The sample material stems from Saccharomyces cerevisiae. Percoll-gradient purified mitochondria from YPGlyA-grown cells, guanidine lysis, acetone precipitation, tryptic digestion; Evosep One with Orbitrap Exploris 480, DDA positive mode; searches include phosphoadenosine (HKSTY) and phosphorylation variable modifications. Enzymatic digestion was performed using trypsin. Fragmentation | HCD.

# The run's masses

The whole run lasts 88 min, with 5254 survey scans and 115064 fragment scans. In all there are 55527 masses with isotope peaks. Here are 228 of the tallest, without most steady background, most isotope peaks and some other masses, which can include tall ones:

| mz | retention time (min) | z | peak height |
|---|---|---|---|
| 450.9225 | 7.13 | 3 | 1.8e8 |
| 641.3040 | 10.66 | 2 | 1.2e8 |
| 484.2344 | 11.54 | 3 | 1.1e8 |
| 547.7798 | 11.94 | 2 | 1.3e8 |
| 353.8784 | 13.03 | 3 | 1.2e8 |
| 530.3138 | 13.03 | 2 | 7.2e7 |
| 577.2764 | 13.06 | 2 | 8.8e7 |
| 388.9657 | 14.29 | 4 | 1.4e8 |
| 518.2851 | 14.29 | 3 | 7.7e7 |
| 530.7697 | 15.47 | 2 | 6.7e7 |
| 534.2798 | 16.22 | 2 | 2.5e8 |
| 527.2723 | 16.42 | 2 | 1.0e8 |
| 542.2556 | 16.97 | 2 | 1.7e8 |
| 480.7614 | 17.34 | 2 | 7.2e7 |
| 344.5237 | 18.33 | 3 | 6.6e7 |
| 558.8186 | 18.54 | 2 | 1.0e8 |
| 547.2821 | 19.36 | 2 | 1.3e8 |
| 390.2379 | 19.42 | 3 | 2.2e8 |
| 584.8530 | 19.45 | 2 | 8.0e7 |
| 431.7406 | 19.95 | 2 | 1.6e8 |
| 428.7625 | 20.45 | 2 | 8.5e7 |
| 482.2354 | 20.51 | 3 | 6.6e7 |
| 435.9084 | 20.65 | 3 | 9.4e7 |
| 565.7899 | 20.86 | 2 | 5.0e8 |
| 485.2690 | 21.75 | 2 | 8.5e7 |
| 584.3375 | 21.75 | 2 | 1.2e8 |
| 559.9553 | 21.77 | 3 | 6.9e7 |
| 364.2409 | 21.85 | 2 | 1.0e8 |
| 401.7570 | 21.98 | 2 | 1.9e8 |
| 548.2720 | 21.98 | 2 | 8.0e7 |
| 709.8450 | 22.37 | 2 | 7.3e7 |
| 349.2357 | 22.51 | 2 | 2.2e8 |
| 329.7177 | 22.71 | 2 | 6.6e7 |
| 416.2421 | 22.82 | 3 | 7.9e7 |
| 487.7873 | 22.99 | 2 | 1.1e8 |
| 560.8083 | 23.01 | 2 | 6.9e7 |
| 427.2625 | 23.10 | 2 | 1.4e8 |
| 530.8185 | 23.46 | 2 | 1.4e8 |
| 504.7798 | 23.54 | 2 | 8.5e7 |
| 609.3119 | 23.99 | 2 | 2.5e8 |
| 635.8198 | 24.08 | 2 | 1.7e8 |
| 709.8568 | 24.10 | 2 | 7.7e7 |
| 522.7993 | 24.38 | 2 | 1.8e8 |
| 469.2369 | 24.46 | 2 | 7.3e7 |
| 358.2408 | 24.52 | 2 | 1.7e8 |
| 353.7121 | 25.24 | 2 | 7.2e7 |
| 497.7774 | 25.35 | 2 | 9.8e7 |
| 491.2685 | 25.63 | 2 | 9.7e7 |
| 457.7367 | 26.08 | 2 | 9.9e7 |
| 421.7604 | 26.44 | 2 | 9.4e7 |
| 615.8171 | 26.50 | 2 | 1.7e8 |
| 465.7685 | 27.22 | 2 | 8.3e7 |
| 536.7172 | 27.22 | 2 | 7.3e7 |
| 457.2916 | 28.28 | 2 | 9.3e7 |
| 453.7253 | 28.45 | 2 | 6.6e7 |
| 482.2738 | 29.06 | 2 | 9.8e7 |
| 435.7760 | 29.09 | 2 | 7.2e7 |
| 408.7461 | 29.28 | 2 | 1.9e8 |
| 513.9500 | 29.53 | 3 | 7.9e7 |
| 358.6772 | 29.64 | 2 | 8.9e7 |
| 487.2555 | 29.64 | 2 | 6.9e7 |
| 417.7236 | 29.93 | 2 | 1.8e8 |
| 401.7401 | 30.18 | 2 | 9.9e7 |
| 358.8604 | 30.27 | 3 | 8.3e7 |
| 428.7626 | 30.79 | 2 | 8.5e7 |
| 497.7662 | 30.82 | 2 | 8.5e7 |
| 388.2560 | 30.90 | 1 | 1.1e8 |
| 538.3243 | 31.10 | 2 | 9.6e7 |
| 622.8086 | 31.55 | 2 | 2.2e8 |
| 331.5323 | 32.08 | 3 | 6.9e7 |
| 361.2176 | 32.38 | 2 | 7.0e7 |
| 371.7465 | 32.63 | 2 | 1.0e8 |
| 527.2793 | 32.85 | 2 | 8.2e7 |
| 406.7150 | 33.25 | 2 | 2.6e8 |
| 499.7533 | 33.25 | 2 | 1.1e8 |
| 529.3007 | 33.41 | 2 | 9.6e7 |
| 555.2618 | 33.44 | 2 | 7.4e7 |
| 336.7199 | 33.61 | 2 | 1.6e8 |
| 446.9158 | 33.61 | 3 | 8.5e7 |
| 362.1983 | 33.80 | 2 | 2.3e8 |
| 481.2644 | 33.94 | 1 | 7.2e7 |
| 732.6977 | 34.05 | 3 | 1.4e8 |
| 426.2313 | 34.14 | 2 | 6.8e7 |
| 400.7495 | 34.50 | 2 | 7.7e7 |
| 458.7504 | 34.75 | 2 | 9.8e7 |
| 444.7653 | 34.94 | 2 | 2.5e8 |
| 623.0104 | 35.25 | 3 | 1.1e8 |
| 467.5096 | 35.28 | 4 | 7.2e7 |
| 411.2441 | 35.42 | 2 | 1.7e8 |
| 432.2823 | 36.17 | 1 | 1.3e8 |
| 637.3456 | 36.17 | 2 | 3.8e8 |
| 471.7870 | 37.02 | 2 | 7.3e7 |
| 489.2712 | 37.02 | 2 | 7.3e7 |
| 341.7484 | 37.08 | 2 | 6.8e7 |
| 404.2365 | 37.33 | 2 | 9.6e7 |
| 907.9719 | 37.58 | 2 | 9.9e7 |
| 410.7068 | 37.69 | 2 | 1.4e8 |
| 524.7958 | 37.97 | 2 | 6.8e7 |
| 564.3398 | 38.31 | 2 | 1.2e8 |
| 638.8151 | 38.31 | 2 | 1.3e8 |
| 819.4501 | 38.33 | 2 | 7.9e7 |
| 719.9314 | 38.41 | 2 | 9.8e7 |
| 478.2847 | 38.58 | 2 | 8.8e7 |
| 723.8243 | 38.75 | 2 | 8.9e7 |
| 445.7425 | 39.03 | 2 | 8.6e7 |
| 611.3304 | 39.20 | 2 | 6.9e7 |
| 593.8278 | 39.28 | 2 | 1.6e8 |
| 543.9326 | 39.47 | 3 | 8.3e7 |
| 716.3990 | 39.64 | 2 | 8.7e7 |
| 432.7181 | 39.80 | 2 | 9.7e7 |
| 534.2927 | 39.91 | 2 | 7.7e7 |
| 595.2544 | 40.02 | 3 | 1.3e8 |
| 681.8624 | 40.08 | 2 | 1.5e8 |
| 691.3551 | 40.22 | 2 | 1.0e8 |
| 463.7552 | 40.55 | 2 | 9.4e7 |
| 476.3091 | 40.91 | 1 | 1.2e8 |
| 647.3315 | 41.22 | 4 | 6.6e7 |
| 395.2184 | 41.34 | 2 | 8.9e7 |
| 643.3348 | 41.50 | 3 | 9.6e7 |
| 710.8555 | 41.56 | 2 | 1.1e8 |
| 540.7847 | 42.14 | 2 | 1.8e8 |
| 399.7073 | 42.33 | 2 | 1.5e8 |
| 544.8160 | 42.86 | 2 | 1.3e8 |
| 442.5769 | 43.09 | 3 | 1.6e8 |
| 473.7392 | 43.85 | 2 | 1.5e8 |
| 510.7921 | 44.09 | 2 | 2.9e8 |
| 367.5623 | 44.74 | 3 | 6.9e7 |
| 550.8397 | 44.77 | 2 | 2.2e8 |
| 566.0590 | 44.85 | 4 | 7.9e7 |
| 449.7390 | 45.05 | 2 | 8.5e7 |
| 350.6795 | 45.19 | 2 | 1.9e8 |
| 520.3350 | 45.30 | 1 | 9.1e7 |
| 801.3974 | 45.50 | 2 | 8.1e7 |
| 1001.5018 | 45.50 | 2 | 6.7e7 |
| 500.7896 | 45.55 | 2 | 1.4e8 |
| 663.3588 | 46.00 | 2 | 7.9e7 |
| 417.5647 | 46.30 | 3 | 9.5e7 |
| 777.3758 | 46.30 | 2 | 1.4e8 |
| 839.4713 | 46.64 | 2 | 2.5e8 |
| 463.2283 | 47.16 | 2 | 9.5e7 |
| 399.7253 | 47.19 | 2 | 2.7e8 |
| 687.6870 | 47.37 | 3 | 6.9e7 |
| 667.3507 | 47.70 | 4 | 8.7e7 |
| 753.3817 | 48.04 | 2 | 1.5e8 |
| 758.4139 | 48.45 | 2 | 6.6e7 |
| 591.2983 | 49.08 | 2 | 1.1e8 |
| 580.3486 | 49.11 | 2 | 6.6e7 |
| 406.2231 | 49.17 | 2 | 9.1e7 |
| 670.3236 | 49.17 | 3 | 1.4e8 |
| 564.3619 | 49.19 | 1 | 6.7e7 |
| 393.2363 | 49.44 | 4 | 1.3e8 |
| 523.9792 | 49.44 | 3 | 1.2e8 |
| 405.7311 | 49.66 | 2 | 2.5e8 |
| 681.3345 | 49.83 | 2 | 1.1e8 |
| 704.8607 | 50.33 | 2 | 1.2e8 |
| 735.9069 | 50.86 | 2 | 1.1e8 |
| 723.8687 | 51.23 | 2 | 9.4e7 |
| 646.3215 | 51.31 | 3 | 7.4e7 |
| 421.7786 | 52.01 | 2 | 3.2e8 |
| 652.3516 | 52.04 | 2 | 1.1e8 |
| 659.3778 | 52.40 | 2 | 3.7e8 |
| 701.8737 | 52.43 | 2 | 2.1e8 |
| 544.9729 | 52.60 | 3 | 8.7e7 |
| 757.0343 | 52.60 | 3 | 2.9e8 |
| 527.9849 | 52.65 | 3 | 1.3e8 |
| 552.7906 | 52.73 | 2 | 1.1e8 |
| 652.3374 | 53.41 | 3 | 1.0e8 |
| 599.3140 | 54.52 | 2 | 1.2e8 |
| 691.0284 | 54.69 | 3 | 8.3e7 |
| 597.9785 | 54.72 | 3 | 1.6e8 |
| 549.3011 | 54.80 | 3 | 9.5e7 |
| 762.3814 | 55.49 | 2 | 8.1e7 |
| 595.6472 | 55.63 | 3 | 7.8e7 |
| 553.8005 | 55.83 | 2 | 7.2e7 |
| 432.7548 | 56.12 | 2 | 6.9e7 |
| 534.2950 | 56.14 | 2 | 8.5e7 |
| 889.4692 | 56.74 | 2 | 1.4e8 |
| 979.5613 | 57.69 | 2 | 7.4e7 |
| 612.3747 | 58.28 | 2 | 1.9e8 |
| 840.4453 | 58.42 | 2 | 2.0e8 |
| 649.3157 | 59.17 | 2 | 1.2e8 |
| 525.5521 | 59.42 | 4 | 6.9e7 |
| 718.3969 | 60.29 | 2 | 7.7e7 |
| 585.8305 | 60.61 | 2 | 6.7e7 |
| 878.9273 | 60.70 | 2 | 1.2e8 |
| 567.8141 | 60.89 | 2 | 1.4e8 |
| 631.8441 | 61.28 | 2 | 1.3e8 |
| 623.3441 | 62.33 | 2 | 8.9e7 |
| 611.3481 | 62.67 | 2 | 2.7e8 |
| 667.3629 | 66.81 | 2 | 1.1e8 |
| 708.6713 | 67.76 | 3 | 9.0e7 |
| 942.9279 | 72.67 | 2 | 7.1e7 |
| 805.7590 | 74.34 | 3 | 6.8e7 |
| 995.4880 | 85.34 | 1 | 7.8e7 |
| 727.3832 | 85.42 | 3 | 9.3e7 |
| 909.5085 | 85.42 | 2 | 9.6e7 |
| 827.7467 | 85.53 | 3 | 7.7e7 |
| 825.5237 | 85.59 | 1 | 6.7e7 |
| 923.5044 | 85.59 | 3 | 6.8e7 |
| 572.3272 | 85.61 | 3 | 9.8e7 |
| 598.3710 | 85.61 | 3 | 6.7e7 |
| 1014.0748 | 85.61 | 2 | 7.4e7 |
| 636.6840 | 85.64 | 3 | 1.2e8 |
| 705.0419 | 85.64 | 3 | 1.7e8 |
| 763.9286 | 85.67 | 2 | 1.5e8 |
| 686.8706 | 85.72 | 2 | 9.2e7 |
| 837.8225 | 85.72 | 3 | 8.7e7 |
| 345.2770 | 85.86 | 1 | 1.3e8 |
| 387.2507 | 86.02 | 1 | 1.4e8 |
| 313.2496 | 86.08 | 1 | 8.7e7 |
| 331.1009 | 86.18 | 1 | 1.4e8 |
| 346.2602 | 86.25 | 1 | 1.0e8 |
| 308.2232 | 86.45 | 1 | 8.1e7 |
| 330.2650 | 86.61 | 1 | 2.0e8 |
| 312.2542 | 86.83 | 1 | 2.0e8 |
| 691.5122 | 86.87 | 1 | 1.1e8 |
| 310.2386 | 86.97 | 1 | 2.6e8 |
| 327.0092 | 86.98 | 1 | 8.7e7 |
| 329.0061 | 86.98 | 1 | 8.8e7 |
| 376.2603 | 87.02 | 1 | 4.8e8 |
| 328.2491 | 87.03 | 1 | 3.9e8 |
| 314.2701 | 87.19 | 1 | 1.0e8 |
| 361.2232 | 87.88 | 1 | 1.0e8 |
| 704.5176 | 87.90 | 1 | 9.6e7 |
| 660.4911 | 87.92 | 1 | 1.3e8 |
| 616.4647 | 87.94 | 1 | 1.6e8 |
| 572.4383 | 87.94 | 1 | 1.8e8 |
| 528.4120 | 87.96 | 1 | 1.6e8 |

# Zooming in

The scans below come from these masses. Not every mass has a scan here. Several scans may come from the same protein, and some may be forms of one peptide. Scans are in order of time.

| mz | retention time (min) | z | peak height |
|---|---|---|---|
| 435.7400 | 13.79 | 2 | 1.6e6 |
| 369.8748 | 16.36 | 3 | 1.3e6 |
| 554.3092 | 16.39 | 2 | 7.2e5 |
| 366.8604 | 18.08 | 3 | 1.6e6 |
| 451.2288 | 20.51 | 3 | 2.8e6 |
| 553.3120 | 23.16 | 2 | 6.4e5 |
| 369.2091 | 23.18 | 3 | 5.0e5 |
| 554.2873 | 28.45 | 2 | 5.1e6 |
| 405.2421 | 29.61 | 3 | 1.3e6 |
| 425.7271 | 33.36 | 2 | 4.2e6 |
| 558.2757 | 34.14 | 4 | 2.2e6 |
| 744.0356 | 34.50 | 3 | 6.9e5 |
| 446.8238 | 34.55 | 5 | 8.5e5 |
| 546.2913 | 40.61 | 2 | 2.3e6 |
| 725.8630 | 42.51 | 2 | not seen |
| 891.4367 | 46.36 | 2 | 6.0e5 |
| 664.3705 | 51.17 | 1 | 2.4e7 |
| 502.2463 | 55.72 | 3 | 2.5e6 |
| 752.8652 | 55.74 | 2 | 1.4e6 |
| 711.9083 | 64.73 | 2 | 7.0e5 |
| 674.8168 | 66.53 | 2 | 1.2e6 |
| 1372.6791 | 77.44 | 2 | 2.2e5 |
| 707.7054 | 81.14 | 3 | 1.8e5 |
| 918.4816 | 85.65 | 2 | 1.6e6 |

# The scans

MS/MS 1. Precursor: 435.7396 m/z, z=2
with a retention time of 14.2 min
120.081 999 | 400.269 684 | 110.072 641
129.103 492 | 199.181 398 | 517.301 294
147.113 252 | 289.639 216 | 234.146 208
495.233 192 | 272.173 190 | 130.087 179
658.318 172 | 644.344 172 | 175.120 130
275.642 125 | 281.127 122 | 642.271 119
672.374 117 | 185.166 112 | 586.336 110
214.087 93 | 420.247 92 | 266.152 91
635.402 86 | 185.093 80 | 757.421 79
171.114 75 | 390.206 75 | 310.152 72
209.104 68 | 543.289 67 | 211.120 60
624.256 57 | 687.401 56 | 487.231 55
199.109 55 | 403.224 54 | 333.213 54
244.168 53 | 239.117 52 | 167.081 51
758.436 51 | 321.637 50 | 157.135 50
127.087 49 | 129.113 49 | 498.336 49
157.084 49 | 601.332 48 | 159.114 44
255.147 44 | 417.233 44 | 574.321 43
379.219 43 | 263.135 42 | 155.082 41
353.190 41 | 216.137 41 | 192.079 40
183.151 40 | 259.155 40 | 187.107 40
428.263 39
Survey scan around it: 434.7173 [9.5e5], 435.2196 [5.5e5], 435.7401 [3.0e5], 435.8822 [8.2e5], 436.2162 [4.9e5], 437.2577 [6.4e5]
Leading candidate: unassigned

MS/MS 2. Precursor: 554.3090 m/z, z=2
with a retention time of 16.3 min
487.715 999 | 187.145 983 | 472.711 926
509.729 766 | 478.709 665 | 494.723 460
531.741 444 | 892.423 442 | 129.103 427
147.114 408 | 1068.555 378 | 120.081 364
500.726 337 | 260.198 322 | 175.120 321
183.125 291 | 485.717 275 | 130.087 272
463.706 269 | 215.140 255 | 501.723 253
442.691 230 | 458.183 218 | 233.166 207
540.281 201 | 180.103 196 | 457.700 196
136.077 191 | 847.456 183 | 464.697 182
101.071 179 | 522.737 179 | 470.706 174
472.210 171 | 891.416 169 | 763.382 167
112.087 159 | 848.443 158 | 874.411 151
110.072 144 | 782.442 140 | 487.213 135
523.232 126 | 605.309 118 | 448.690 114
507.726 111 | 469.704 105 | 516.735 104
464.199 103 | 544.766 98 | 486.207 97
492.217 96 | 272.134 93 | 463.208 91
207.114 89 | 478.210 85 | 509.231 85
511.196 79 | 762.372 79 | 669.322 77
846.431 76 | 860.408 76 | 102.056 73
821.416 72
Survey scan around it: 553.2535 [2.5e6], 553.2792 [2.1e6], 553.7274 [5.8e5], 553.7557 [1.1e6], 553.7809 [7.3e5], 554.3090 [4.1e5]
Leading candidate: LFNKETDIK
Confidence in the match: highly likely, 90%
Source protein: Mitochondrial inner membrane m-AAA protease component YTA10 (AFG3, P39925)
Labelled peaks: 102.056: imm. E, 120.081: imm. F, 129.103: y1-H2O, 130.087: y1-NH3, 147.114: y1, 233.166: a2, 260.198: y2, 605.309: y5, 847.456: y7

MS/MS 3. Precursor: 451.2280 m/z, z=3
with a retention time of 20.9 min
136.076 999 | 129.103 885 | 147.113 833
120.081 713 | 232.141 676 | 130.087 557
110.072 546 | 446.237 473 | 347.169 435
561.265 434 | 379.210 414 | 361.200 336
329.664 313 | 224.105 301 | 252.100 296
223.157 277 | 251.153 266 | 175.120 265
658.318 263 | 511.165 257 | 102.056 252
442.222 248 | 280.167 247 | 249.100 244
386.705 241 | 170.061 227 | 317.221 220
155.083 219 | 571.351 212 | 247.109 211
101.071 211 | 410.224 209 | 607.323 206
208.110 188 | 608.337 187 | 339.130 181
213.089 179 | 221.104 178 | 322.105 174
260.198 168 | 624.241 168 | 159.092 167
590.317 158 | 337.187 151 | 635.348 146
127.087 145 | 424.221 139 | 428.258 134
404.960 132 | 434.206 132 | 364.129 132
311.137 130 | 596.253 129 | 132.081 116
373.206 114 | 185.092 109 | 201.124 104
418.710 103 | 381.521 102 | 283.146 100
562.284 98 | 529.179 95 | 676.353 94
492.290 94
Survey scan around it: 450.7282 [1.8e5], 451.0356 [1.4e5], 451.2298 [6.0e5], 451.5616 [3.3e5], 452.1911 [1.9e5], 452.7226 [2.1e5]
Leading candidate: HIQIDSPDVN[Deamidated]GR
Confidence in the match: almost certain, 99%
Source protein: Mitochondrial inner membrane m-AAA protease component YTA10 (AFG3, P39925)
Labelled peaks: 101.071: imm. Q, 110.072: imm. H, 175.120: y1, 223.157: a2, 232.141: y2, 251.153: b2, 329.664: y6^2, 347.169: y3, 361.200: b3-H2O, 379.210: b3, 446.237: y4, 492.290: b4, 561.265: y5, 607.323: b5, 658.318: y6

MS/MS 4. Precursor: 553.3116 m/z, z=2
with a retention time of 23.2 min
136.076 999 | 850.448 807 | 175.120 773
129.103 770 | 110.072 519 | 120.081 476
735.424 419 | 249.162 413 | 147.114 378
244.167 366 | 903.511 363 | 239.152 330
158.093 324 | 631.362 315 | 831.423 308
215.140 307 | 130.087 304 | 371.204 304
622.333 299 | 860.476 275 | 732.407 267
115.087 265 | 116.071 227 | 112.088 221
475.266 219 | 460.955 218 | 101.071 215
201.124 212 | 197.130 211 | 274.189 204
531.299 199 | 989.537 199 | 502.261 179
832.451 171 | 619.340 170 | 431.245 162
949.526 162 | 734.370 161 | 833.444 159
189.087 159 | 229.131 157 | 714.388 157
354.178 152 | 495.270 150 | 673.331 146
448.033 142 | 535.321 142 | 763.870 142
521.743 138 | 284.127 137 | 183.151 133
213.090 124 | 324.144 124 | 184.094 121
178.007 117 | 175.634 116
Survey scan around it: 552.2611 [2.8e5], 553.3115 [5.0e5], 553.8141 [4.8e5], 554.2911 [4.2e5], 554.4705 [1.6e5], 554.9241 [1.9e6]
Leading candidate: VRDLFTQAR
Confidence in the match: almost certain, 99%
Source protein: Mitochondrial inner membrane m-AAA protease component YTA10 (AFG3, P39925)
Labelled peaks: 101.071: imm. Q, 112.088: imm. R-NH3, 120.081: imm. F, 158.093: y1-NH3, 175.120: y1, 229.131: y2-NH3, 239.152: b2-NH3, 354.178: b3-NH3, 371.204: b3, 475.266: y4, 495.270: y8-NH3^2, 622.333: y5, 631.362: b5, 714.388: b6-H2O, 732.407: b6, 735.424: y6, 832.451: y7-H2O, 850.448: y7, 860.476: b7, 989.537: y8-NH3

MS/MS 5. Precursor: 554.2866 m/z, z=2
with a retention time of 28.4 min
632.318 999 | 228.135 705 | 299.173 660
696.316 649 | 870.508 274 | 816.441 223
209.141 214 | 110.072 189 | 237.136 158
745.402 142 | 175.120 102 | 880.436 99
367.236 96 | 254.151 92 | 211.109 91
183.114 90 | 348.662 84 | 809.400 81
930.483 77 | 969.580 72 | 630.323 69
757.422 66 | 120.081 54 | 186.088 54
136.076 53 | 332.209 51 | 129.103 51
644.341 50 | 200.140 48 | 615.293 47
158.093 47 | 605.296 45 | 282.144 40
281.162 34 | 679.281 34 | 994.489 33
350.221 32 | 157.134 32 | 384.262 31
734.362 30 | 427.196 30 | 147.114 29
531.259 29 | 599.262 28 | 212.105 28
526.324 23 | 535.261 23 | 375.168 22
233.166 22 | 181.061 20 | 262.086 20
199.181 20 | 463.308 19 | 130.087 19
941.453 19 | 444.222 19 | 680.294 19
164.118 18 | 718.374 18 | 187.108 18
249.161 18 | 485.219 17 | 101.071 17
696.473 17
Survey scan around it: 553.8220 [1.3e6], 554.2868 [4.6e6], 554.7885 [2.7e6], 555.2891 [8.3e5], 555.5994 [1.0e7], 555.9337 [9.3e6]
Leading candidate: LNALPNYM[Oxidation]R
Confidence in the match: almost certain, 99%
Source protein: Small ribosomal subunit protein uS14m (MRP2, P10663)
Labelled peaks: 136.076: imm. Y, 158.093: y1-NH3, 175.120: y1, 186.088: int. NA, 200.140: a2, 211.109: b2-NH3, 212.105: int. PN, 228.135: b2, 281.162: b3-H2O, 282.144: b3-NH3, 299.173: b3, 348.662: y5^2, 375.168: int. PNY, 485.219: y3, 535.261: y4-CH4SO, 599.262: y4, 632.318: y5-CH4SO, 696.316: y5, 745.402: y6-CH4SO, 809.400: y6, 816.441: y7-CH4SO, 880.436: y7, 930.483: y8-CH4SO, 994.489: y8
Likely co-fragmented peptide: HVLLLSPGDR, charge 2, m/z 553.82; its peaks: 237.136: b2, 350.221: b3, 444.222: y4, 463.308: b4, 644.341: y6, 757.422: y7, 870.508: y8, 969.580: y9

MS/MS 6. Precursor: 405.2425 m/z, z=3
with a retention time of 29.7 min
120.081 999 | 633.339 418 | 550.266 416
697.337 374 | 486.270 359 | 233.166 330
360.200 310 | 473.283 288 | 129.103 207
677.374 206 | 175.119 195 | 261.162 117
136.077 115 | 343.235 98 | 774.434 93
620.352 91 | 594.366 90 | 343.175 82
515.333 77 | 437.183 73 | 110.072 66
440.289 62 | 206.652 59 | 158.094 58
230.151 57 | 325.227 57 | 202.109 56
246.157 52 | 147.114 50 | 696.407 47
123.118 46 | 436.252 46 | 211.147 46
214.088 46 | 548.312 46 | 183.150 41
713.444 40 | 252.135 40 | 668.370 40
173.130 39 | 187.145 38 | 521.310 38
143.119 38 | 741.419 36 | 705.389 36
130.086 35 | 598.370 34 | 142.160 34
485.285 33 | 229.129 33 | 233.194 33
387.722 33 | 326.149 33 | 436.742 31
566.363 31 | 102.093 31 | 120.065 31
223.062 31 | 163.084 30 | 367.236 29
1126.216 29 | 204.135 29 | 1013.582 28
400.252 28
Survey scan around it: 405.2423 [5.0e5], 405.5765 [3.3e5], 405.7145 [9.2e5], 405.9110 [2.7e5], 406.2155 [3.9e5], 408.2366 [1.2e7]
Leading candidate: TKLPPGFINAR
Confidence in the match: almost certain, 99%
Source protein: Small ribosomal subunit protein uS14m (MRP2, P10663)
Labelled peaks: 120.081: imm. F, 158.094: y1-NH3, 175.119: y1, 183.150: int. LP-CO, 211.147: int. LP, 229.129: y2-NH3, 230.151: b2, 233.166: int. FI-CO, 246.157: y2, 252.135: int. PPG, 261.162: int. FI, 325.227: b3-H2O, 343.175: y3-NH3, 343.235: b3, 360.200: y3, 387.722: y7^2, 440.289: b4, 473.283: y4, 594.366: b6, 620.352: y5, 677.374: y6, 774.434: y7

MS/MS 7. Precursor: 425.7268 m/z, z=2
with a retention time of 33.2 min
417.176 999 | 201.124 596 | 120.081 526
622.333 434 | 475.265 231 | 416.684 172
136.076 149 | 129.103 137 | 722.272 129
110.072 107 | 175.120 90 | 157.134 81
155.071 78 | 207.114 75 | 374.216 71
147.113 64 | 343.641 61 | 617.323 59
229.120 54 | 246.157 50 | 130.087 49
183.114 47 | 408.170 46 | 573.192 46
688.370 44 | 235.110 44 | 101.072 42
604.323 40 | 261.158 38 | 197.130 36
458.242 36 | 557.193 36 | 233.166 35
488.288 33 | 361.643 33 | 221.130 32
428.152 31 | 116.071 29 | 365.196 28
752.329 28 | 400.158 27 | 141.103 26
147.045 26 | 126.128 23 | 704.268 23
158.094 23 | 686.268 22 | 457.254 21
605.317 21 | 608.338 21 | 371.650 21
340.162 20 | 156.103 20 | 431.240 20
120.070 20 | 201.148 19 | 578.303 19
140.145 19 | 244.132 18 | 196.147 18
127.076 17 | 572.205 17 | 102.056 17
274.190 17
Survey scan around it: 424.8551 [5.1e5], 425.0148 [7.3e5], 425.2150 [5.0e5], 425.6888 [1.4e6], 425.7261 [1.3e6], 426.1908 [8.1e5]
Compared with scan 4, the neutral mass is about 255.17 Da lighter. The peaks in common include that scan's y1, y4 and y5.
Leading candidate: DLFTQAR
Confidence in the match: almost certain, 99%
Source protein: Mitochondrial inner membrane m-AAA protease component YTA10 (AFG3, P39925)
Labelled peaks: 101.072: imm. Q, 120.081: imm. F, 158.094: y1-NH3, 175.120: y1, 201.124: a2, 229.120: b2, 246.157: y2, 374.216: y3, 457.254: y4-H2O, 458.242: y4-NH3, 475.265: y4, 604.323: y5-H2O, 622.333: y5

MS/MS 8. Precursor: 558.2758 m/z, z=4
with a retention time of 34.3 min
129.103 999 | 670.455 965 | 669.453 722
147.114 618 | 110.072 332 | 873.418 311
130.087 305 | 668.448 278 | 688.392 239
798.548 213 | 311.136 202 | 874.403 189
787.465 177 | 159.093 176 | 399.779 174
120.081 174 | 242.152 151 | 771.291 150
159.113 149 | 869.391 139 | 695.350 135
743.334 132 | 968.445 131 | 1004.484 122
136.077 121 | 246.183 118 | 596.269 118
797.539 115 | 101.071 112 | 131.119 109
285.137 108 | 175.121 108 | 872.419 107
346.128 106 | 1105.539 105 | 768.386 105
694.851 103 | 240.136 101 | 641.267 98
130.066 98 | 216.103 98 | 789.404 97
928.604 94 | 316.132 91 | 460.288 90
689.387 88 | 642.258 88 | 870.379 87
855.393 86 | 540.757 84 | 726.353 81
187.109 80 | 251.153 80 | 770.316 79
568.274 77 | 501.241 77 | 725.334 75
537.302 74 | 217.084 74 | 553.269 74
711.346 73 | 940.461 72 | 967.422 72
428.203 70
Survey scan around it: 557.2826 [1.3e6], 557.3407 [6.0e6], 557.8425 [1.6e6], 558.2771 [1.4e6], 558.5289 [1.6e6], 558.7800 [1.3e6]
Leading candidate: VSEELHFPSVTSGAHDDFKK
Confidence in the match: highly likely, 90%
Source protein: Mitochondrial inner membrane m-AAA protease component YTA10 (AFG3, P39925)
Labelled peaks: 110.072: imm. H, 120.081: imm. F, 129.103: y1-H2O, 130.087: y1-NH3, 147.114: y1, 159.113: a2, 187.109: b2, 346.128: int. SEE, 537.302: y4, 553.269: y10^2, 694.851: y13^2, 695.350: b6, 768.386: y14^2, 789.404: y6, 1004.484: y9, 1105.539: y10

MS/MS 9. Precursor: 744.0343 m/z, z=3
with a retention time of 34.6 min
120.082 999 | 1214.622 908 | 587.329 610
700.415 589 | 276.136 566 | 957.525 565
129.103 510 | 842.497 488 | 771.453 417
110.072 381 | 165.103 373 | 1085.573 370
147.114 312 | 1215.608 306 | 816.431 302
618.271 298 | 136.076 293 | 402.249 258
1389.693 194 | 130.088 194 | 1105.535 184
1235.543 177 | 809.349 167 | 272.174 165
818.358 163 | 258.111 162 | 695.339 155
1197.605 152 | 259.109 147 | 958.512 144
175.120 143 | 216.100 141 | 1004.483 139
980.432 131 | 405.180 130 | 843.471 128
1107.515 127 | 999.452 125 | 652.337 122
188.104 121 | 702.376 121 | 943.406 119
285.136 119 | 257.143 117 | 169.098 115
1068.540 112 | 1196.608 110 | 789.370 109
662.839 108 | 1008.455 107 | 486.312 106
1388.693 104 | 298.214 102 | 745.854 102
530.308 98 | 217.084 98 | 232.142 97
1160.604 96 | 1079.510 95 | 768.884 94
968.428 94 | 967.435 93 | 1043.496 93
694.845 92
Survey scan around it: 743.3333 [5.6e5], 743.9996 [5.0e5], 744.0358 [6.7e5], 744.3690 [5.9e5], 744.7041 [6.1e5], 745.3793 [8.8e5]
Same neutral mass as scan 8, in a different charge state and at about the same time. Shared peaks include that scan's b6, y1, y9, y10 and y13^2.
Leading candidate: VSEELHFPSVTSGAHDDFKK
Confidence in the match: highly likely, 90%
Source protein: Mitochondrial inner membrane m-AAA protease component YTA10 (AFG3, P39925)
Labelled peaks: 110.072: imm. H, 120.082: imm. F, 129.103: y1-H2O, 130.088: y1-NH3, 147.114: y1, 169.098: b2-H2O, 652.337: y5, 694.845: y13^2, 695.339: b6, 1004.483: y9, 1105.535: y10, 1388.693: y13

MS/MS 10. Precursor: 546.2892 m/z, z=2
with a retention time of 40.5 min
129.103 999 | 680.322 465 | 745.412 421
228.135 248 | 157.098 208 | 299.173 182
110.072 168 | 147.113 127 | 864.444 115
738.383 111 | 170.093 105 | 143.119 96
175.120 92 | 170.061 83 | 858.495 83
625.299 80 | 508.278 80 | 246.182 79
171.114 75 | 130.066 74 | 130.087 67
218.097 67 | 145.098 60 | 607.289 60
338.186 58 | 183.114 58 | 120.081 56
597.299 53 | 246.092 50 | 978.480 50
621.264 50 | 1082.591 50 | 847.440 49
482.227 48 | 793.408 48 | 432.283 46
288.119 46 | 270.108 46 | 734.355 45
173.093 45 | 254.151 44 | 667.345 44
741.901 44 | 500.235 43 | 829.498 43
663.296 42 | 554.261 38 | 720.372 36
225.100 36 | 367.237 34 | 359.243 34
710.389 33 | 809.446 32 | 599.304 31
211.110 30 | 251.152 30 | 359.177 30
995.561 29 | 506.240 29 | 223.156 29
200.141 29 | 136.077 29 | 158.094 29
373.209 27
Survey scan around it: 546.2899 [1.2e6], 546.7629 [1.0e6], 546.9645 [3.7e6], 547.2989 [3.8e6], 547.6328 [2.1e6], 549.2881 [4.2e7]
Compared with scan 5, the neutral mass is about 15.99 Da lighter. Shared peaks include that scan's b2, b3 and y1. Shifted by that mass: that scan's y5 to 680.322, y6 to 793.408, y7 to 864.444, y8 to 978.480.
Leading candidate: LNALPNYMR
Confidence in the match: almost certain, 99%
Source protein: Small ribosomal subunit protein uS14m (MRP2, P10663)
Labelled peaks: 136.077: imm. Y, 158.094: y1-NH3, 175.120: y1, 200.141: a2, 211.110: b2-NH3, 228.135: b2, 299.173: b3, 663.296: y5-NH3, 680.322: y5, 793.408: y6, 864.444: y7, 978.480: y8

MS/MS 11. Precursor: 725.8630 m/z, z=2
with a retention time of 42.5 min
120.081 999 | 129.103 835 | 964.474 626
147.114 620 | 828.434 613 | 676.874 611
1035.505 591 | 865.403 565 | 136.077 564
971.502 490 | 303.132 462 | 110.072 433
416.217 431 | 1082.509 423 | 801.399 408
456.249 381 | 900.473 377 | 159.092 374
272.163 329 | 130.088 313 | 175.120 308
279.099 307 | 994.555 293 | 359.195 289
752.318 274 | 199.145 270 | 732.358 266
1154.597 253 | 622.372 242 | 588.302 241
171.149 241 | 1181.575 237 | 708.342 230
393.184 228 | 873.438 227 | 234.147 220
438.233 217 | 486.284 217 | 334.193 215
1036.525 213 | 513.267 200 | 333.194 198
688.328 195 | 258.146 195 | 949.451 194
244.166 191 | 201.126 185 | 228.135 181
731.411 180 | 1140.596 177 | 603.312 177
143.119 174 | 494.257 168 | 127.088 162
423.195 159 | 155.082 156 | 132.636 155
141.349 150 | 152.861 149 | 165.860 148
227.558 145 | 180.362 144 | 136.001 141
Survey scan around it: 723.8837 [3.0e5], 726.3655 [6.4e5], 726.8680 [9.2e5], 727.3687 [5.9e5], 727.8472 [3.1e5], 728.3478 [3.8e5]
Leading candidate: STNLAVLEEAM[Oxidation]EK
Confidence in the match: almost certain, 99%
Source protein: MIOREX complex component 10 (MRX10, Q05648)
Labelled peaks: 129.103: y1-H2O, 130.088: y1-NH3, 147.114: y1, 258.146: y2-H2O, 303.132: b3, 359.195: y3-CH4SO, 416.217: b4, 423.195: y3, 752.318: y6, 801.399: y7-CH4SO, 865.403: y7, 900.473: y8-CH4SO, 964.474: y8, 1035.505: y9

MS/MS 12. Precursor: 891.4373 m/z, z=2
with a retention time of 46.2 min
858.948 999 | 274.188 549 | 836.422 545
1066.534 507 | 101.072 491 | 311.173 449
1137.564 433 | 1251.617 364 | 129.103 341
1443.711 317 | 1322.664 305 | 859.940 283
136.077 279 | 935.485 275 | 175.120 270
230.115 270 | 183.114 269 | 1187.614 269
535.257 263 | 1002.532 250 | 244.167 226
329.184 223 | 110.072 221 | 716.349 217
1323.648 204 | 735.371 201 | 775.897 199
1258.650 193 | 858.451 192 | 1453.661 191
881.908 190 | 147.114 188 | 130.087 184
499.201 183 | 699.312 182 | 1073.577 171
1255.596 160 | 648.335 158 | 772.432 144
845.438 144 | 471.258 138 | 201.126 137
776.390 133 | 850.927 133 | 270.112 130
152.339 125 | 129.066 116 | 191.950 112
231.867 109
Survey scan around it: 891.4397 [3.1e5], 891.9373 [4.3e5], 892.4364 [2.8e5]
Leading candidate: VTQMANAMVTSLGM[Oxidation]SPK
Confidence in the match: almost certain, 99%
Source protein: Mitochondrial inner membrane m-AAA protease component YTA10 (AFG3, P39925)
Labelled peaks: 101.072: imm. Q, 129.103: y1-H2O, 130.087: y1-NH3, 147.114: y1, 183.114: b2-H2O, 201.126: b2, 230.115: int. TQ, 244.167: y2, 311.173: b3-H2O, 329.184: b3, 471.258: y5-CH4SO, 535.257: y5, 648.335: y6, 699.312: b7-NH3, 716.349: b7, 735.371: y7, 836.422: y8, 935.485: y9, 1002.532: y10-CH4SO, 1066.534: y10, 1073.577: y11-CH4SO, 1137.564: y11, 1187.614: y12-CH4SO, 1251.617: y12, 1258.650: y13-CH4SO, 1322.664: y13, 1453.661: y14

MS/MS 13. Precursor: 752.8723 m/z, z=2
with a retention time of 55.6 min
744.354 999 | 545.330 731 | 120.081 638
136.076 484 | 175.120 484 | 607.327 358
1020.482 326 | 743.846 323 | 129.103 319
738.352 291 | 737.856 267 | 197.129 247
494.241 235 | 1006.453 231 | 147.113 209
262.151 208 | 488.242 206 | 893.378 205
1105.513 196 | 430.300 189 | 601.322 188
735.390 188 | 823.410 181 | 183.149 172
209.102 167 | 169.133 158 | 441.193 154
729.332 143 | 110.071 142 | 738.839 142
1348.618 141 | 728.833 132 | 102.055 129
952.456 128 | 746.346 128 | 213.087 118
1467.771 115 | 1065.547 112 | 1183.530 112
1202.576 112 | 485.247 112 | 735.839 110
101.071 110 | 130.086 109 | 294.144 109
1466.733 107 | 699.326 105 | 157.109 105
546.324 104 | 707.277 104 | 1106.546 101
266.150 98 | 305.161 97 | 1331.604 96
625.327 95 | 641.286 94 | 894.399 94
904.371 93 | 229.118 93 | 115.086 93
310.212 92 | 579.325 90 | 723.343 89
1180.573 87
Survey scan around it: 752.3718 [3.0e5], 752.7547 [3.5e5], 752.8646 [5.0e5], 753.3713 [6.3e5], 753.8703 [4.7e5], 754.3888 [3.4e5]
Leading candidate: RNEFGSLSEYFR
Confidence in the match: highly likely, 90%
Source protein: Mitochondrial inner membrane m-AAA protease component YTA10 (AFG3, P39925)
Labelled peaks: 102.055: imm. E, 120.081: imm. F, 136.076: imm. Y, 157.109: y1-H2O, 175.120: y1, 305.161: y2-NH3, 485.247: y3, 743.846: parent-H2O^2, 744.354: parent-NH3^2, 1020.482: b9, 1105.513: y9, 1183.530: b10, 1331.604: y11-NH3, 1348.618: y11

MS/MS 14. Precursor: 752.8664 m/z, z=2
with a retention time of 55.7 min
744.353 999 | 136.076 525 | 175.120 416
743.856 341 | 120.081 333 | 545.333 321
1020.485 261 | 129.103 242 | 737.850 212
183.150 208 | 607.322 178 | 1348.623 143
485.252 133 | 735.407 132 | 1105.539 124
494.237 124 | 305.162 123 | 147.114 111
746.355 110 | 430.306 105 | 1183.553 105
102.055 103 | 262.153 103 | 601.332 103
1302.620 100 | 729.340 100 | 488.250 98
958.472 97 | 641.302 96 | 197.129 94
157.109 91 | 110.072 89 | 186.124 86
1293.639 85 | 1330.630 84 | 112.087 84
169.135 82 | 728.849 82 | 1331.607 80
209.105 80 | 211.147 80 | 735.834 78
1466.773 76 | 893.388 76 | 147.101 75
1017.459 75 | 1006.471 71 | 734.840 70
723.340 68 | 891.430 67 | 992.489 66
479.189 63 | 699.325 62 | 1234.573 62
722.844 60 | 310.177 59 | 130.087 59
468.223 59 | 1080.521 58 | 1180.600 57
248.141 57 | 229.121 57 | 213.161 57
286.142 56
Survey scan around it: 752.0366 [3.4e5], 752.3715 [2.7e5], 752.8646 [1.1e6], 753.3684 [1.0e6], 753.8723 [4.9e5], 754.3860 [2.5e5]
Same precursor as scan 13 and at about the same time. Recurring here: that scan's b9, b10, y1, y3 and y11.
Leading candidate: RNEFGSLSEYFR
Confidence in the match: almost certain, 99%
Source protein: Mitochondrial inner membrane m-AAA protease component YTA10 (AFG3, P39925)
Labelled peaks: 102.055: imm. E, 112.087: imm. R-NH3, 120.081: imm. F, 136.076: imm. Y, 157.109: y1-H2O, 175.120: y1, 305.162: y2-NH3, 468.223: y3-NH3, 485.252: y3, 743.856: parent-H2O^2, 744.353: parent-NH3^2, 891.430: b8, 958.472: y8, 992.489: a9, 1020.485: b9, 1105.539: y9, 1183.553: b10, 1234.573: y10, 1302.620: a11, 1330.630: b11, 1331.607: y11-NH3, 1348.623: y11

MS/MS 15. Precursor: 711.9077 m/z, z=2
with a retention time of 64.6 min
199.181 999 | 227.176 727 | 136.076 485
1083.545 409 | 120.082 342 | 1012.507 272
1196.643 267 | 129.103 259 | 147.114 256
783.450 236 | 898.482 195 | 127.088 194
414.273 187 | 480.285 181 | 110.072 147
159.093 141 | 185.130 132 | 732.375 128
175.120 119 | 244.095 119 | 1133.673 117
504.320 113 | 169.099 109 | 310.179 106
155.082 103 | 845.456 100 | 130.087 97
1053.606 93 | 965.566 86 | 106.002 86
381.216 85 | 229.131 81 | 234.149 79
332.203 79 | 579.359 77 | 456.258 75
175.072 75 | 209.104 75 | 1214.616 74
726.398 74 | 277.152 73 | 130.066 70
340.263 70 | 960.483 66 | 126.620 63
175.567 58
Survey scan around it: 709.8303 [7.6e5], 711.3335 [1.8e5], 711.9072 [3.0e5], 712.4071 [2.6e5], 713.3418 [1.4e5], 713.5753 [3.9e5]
Leading candidate: LIIANDGFVGLYK
Confidence in the match: almost certain, 99%
Source protein: Mitochondrial FAD carrier protein FLX1 (FLX1, P40464)
Labelled peaks: 120.082: imm. F, 129.103: y1-H2O, 130.087: y1-NH3, 136.076: imm. Y, 147.114: y1, 185.130: int. IA, 199.181: a2, 227.176: b2, 310.179: y2, 340.263: b3, 480.285: y4, 579.359: y5, 783.450: y7, 898.482: y8, 1012.507: y9, 1083.545: y10, 1196.643: y11

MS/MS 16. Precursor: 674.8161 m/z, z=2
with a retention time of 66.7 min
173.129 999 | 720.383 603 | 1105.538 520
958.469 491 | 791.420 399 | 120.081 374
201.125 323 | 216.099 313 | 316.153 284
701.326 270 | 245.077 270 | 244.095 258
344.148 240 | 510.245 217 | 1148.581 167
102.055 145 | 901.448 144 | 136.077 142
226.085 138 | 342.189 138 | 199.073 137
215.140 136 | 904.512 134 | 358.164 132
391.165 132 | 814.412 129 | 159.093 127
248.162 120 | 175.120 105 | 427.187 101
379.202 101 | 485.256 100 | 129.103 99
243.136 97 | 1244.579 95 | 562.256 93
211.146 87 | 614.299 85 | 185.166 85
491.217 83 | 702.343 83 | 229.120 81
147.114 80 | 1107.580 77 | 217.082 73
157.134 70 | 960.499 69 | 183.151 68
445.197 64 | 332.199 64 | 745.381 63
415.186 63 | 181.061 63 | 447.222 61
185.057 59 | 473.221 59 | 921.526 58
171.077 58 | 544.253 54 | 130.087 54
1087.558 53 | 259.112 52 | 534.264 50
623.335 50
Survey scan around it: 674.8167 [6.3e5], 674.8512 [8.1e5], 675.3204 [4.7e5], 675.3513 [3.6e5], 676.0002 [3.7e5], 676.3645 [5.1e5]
Against scan 14, the neutral mass is about 156.10 Da lighter. Shared peaks include scan 14's y1, y3, y8 and y9.
Leading candidate: NEFGSLSEYFR
Confidence in the match: almost certain, 99%
Source protein: Mitochondrial inner membrane m-AAA protease component YTA10 (AFG3, P39925)
Labelled peaks: 102.055: imm. E, 120.081: imm. F, 136.077: imm. Y, 175.120: y1, 216.099: a2, 226.085: b2-H2O, 244.095: b2, 391.165: b3, 485.256: y3, 614.299: y4, 701.326: y5, 814.412: y6, 901.448: y7, 958.469: y8, 1105.538: y9
Likely co-fragmented peptide: SLDELAPLMMTK, charge 2, m/z 674.85; its peaks: 147.114: y1, 201.125: b2, 248.162: y2, 316.153: b3, 379.202: y3, 445.197: b4, 510.245: y4, 623.335: y5, 720.383: y6, 791.420: y7, 904.512: y8, 1148.581: y10

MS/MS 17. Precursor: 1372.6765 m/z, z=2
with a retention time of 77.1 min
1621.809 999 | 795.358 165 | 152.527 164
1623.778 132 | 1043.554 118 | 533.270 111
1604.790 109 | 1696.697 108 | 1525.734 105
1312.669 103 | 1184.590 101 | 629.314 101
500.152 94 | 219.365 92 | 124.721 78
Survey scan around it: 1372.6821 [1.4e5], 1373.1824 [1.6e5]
Leading candidate: GQGALGYAQYLPPDQYLISEEQFR picked at isotope +1
Confidence in the match: about even, 55%
Source protein: Mitochondrial inner membrane m-AAA protease component YTA10 (AFG3, P39925), if the peptide is right
Labelled peaks: 629.314: b7-H2O, 795.358: y6, 1184.590: y9, 1312.669: y10, 1604.790: y13-NH3, 1621.809: y13

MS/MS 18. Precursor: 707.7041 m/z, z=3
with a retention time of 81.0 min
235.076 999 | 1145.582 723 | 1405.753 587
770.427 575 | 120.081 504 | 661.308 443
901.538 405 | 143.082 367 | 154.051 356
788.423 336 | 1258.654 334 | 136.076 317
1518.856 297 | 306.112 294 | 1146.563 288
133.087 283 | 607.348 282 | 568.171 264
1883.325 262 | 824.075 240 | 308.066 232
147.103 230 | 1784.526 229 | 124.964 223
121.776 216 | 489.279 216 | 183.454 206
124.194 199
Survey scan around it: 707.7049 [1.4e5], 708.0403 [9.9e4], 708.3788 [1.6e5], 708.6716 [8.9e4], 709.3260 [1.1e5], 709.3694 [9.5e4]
Leading candidate: SM[Oxidation]APSIIFIDEIDAIGKER
Confidence in the match: highly likely, 90%
Source protein: Mitochondrial inner membrane m-AAA protease component YTA10 (AFG3, P39925)
Labelled peaks: 120.081: imm. F, 235.076: b2, 306.112: b3, 489.279: y4, 770.427: y7-H2O, 788.423: y7, 1145.582: y10, 1258.654: y11, 1405.753: y12

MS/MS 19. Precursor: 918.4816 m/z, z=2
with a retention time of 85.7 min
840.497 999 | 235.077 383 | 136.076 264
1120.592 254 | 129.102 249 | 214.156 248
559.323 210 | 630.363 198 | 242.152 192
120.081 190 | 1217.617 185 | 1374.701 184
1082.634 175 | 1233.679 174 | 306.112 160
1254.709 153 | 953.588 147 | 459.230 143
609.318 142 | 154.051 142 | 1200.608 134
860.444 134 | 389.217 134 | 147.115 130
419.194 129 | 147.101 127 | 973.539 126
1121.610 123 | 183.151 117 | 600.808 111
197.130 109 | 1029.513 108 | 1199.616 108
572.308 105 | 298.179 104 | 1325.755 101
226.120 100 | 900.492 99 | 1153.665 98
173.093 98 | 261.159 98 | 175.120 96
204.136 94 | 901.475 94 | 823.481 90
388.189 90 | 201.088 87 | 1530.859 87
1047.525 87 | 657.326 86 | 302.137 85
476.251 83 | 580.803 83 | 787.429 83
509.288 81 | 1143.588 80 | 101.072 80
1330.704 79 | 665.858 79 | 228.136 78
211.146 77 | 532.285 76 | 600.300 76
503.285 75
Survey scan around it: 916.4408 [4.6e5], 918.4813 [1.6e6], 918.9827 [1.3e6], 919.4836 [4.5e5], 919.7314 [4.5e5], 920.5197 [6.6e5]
Relative to scan 18, the neutral mass is about 285.14 Da lighter. Recurring here: scan 18's b2 and b3. Shifted by that mass: scan 18's y4 to 204.136 (y2 here), y7 to 503.285 (y5 here), y10 to 860.444 (y8 here), y12 to 1120.592 (y10 here).
Leading candidate: SM[Oxidation]APSIIFIDEIDAIGK
Confidence in the match: almost certain, 99%
Source protein: Mitochondrial inner membrane m-AAA protease component YTA10 (AFG3, P39925)
Labelled peaks: 120.081: imm. F, 129.102: y1-H2O, 147.115: y1, 204.136: y2, 235.077: b2, 306.112: b3, 503.285: y5, 860.444: y8, 973.539: y9, 1120.592: y10, 1233.679: y11, 1530.859: y14

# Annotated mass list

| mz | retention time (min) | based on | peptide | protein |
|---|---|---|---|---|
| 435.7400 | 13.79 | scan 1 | unlabelled | - |
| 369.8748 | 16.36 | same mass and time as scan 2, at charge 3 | LFNKETDIK | AFG3 |
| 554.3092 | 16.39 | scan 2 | LFNKETDIK | AFG3 |
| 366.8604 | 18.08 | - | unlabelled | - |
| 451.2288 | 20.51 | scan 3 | HIQIDSPDVN[Deamidated]GR | AFG3 |
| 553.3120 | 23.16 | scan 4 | VRDLFTQAR | AFG3 |
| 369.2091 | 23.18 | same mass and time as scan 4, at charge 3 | VRDLFTQAR | AFG3 |
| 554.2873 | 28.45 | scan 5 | LNALPNYM[Oxidation]R | MRP2 |
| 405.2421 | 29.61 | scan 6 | TKLPPGFINAR | MRP2 |
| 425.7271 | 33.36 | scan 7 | DLFTQAR | AFG3 |
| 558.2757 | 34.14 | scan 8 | VSEELHFPSVTSGAHDDFKK | AFG3 |
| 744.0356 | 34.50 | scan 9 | VSEELHFPSVTSGAHDDFKK | AFG3 |
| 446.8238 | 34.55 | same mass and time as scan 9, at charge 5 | VSEELHFPSVTSGAHDDFKK | AFG3 |
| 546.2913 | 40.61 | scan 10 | LNALPNYMR | MRP2 |
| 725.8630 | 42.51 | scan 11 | STNLAVLEEAM[Oxidation]EK | MRX10 |
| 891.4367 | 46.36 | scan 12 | VTQMANAMVTSLGM[Oxidation]SPK | AFG3 |
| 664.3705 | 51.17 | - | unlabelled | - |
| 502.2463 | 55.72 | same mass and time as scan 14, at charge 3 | RNEFGSLSEYFR | AFG3 |
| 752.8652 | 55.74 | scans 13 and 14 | RNEFGSLSEYFR | AFG3 |
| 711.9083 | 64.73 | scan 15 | LIIANDGFVGLYK | FLX1 |
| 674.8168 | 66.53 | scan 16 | NEFGSLSEYFR | AFG3 |
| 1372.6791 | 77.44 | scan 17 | GQGALGYAQYLPPDQYLISEEQFR picked at isotope +1 (uncertain) | AFG3, if the peptide is right |
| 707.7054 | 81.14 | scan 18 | SM[Oxidation]APSIIFIDEIDAIGKER | AFG3 |
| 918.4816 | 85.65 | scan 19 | SM[Oxidation]APSIIFIDEIDAIGK | AFG3 |

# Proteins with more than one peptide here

- Scans 2, 3, 4, 7, 8, 9, 12, 13, 14, 16, 18 and 19: 10 peptides of Mitochondrial inner membrane m-AAA protease component YTA10 (AFG3, P39925). These scans cover residues 101-112, 276-284, 369-396, 454-465 and 618-654 of its 761 residues. Scan 17 may belong here too.
- Scans 5, 6 and 10: 2 peptides of Small ribosomal subunit protein uS14m (MRP2, P10663). These scans cover residues 10-20 and 62-70 of its 115 residues.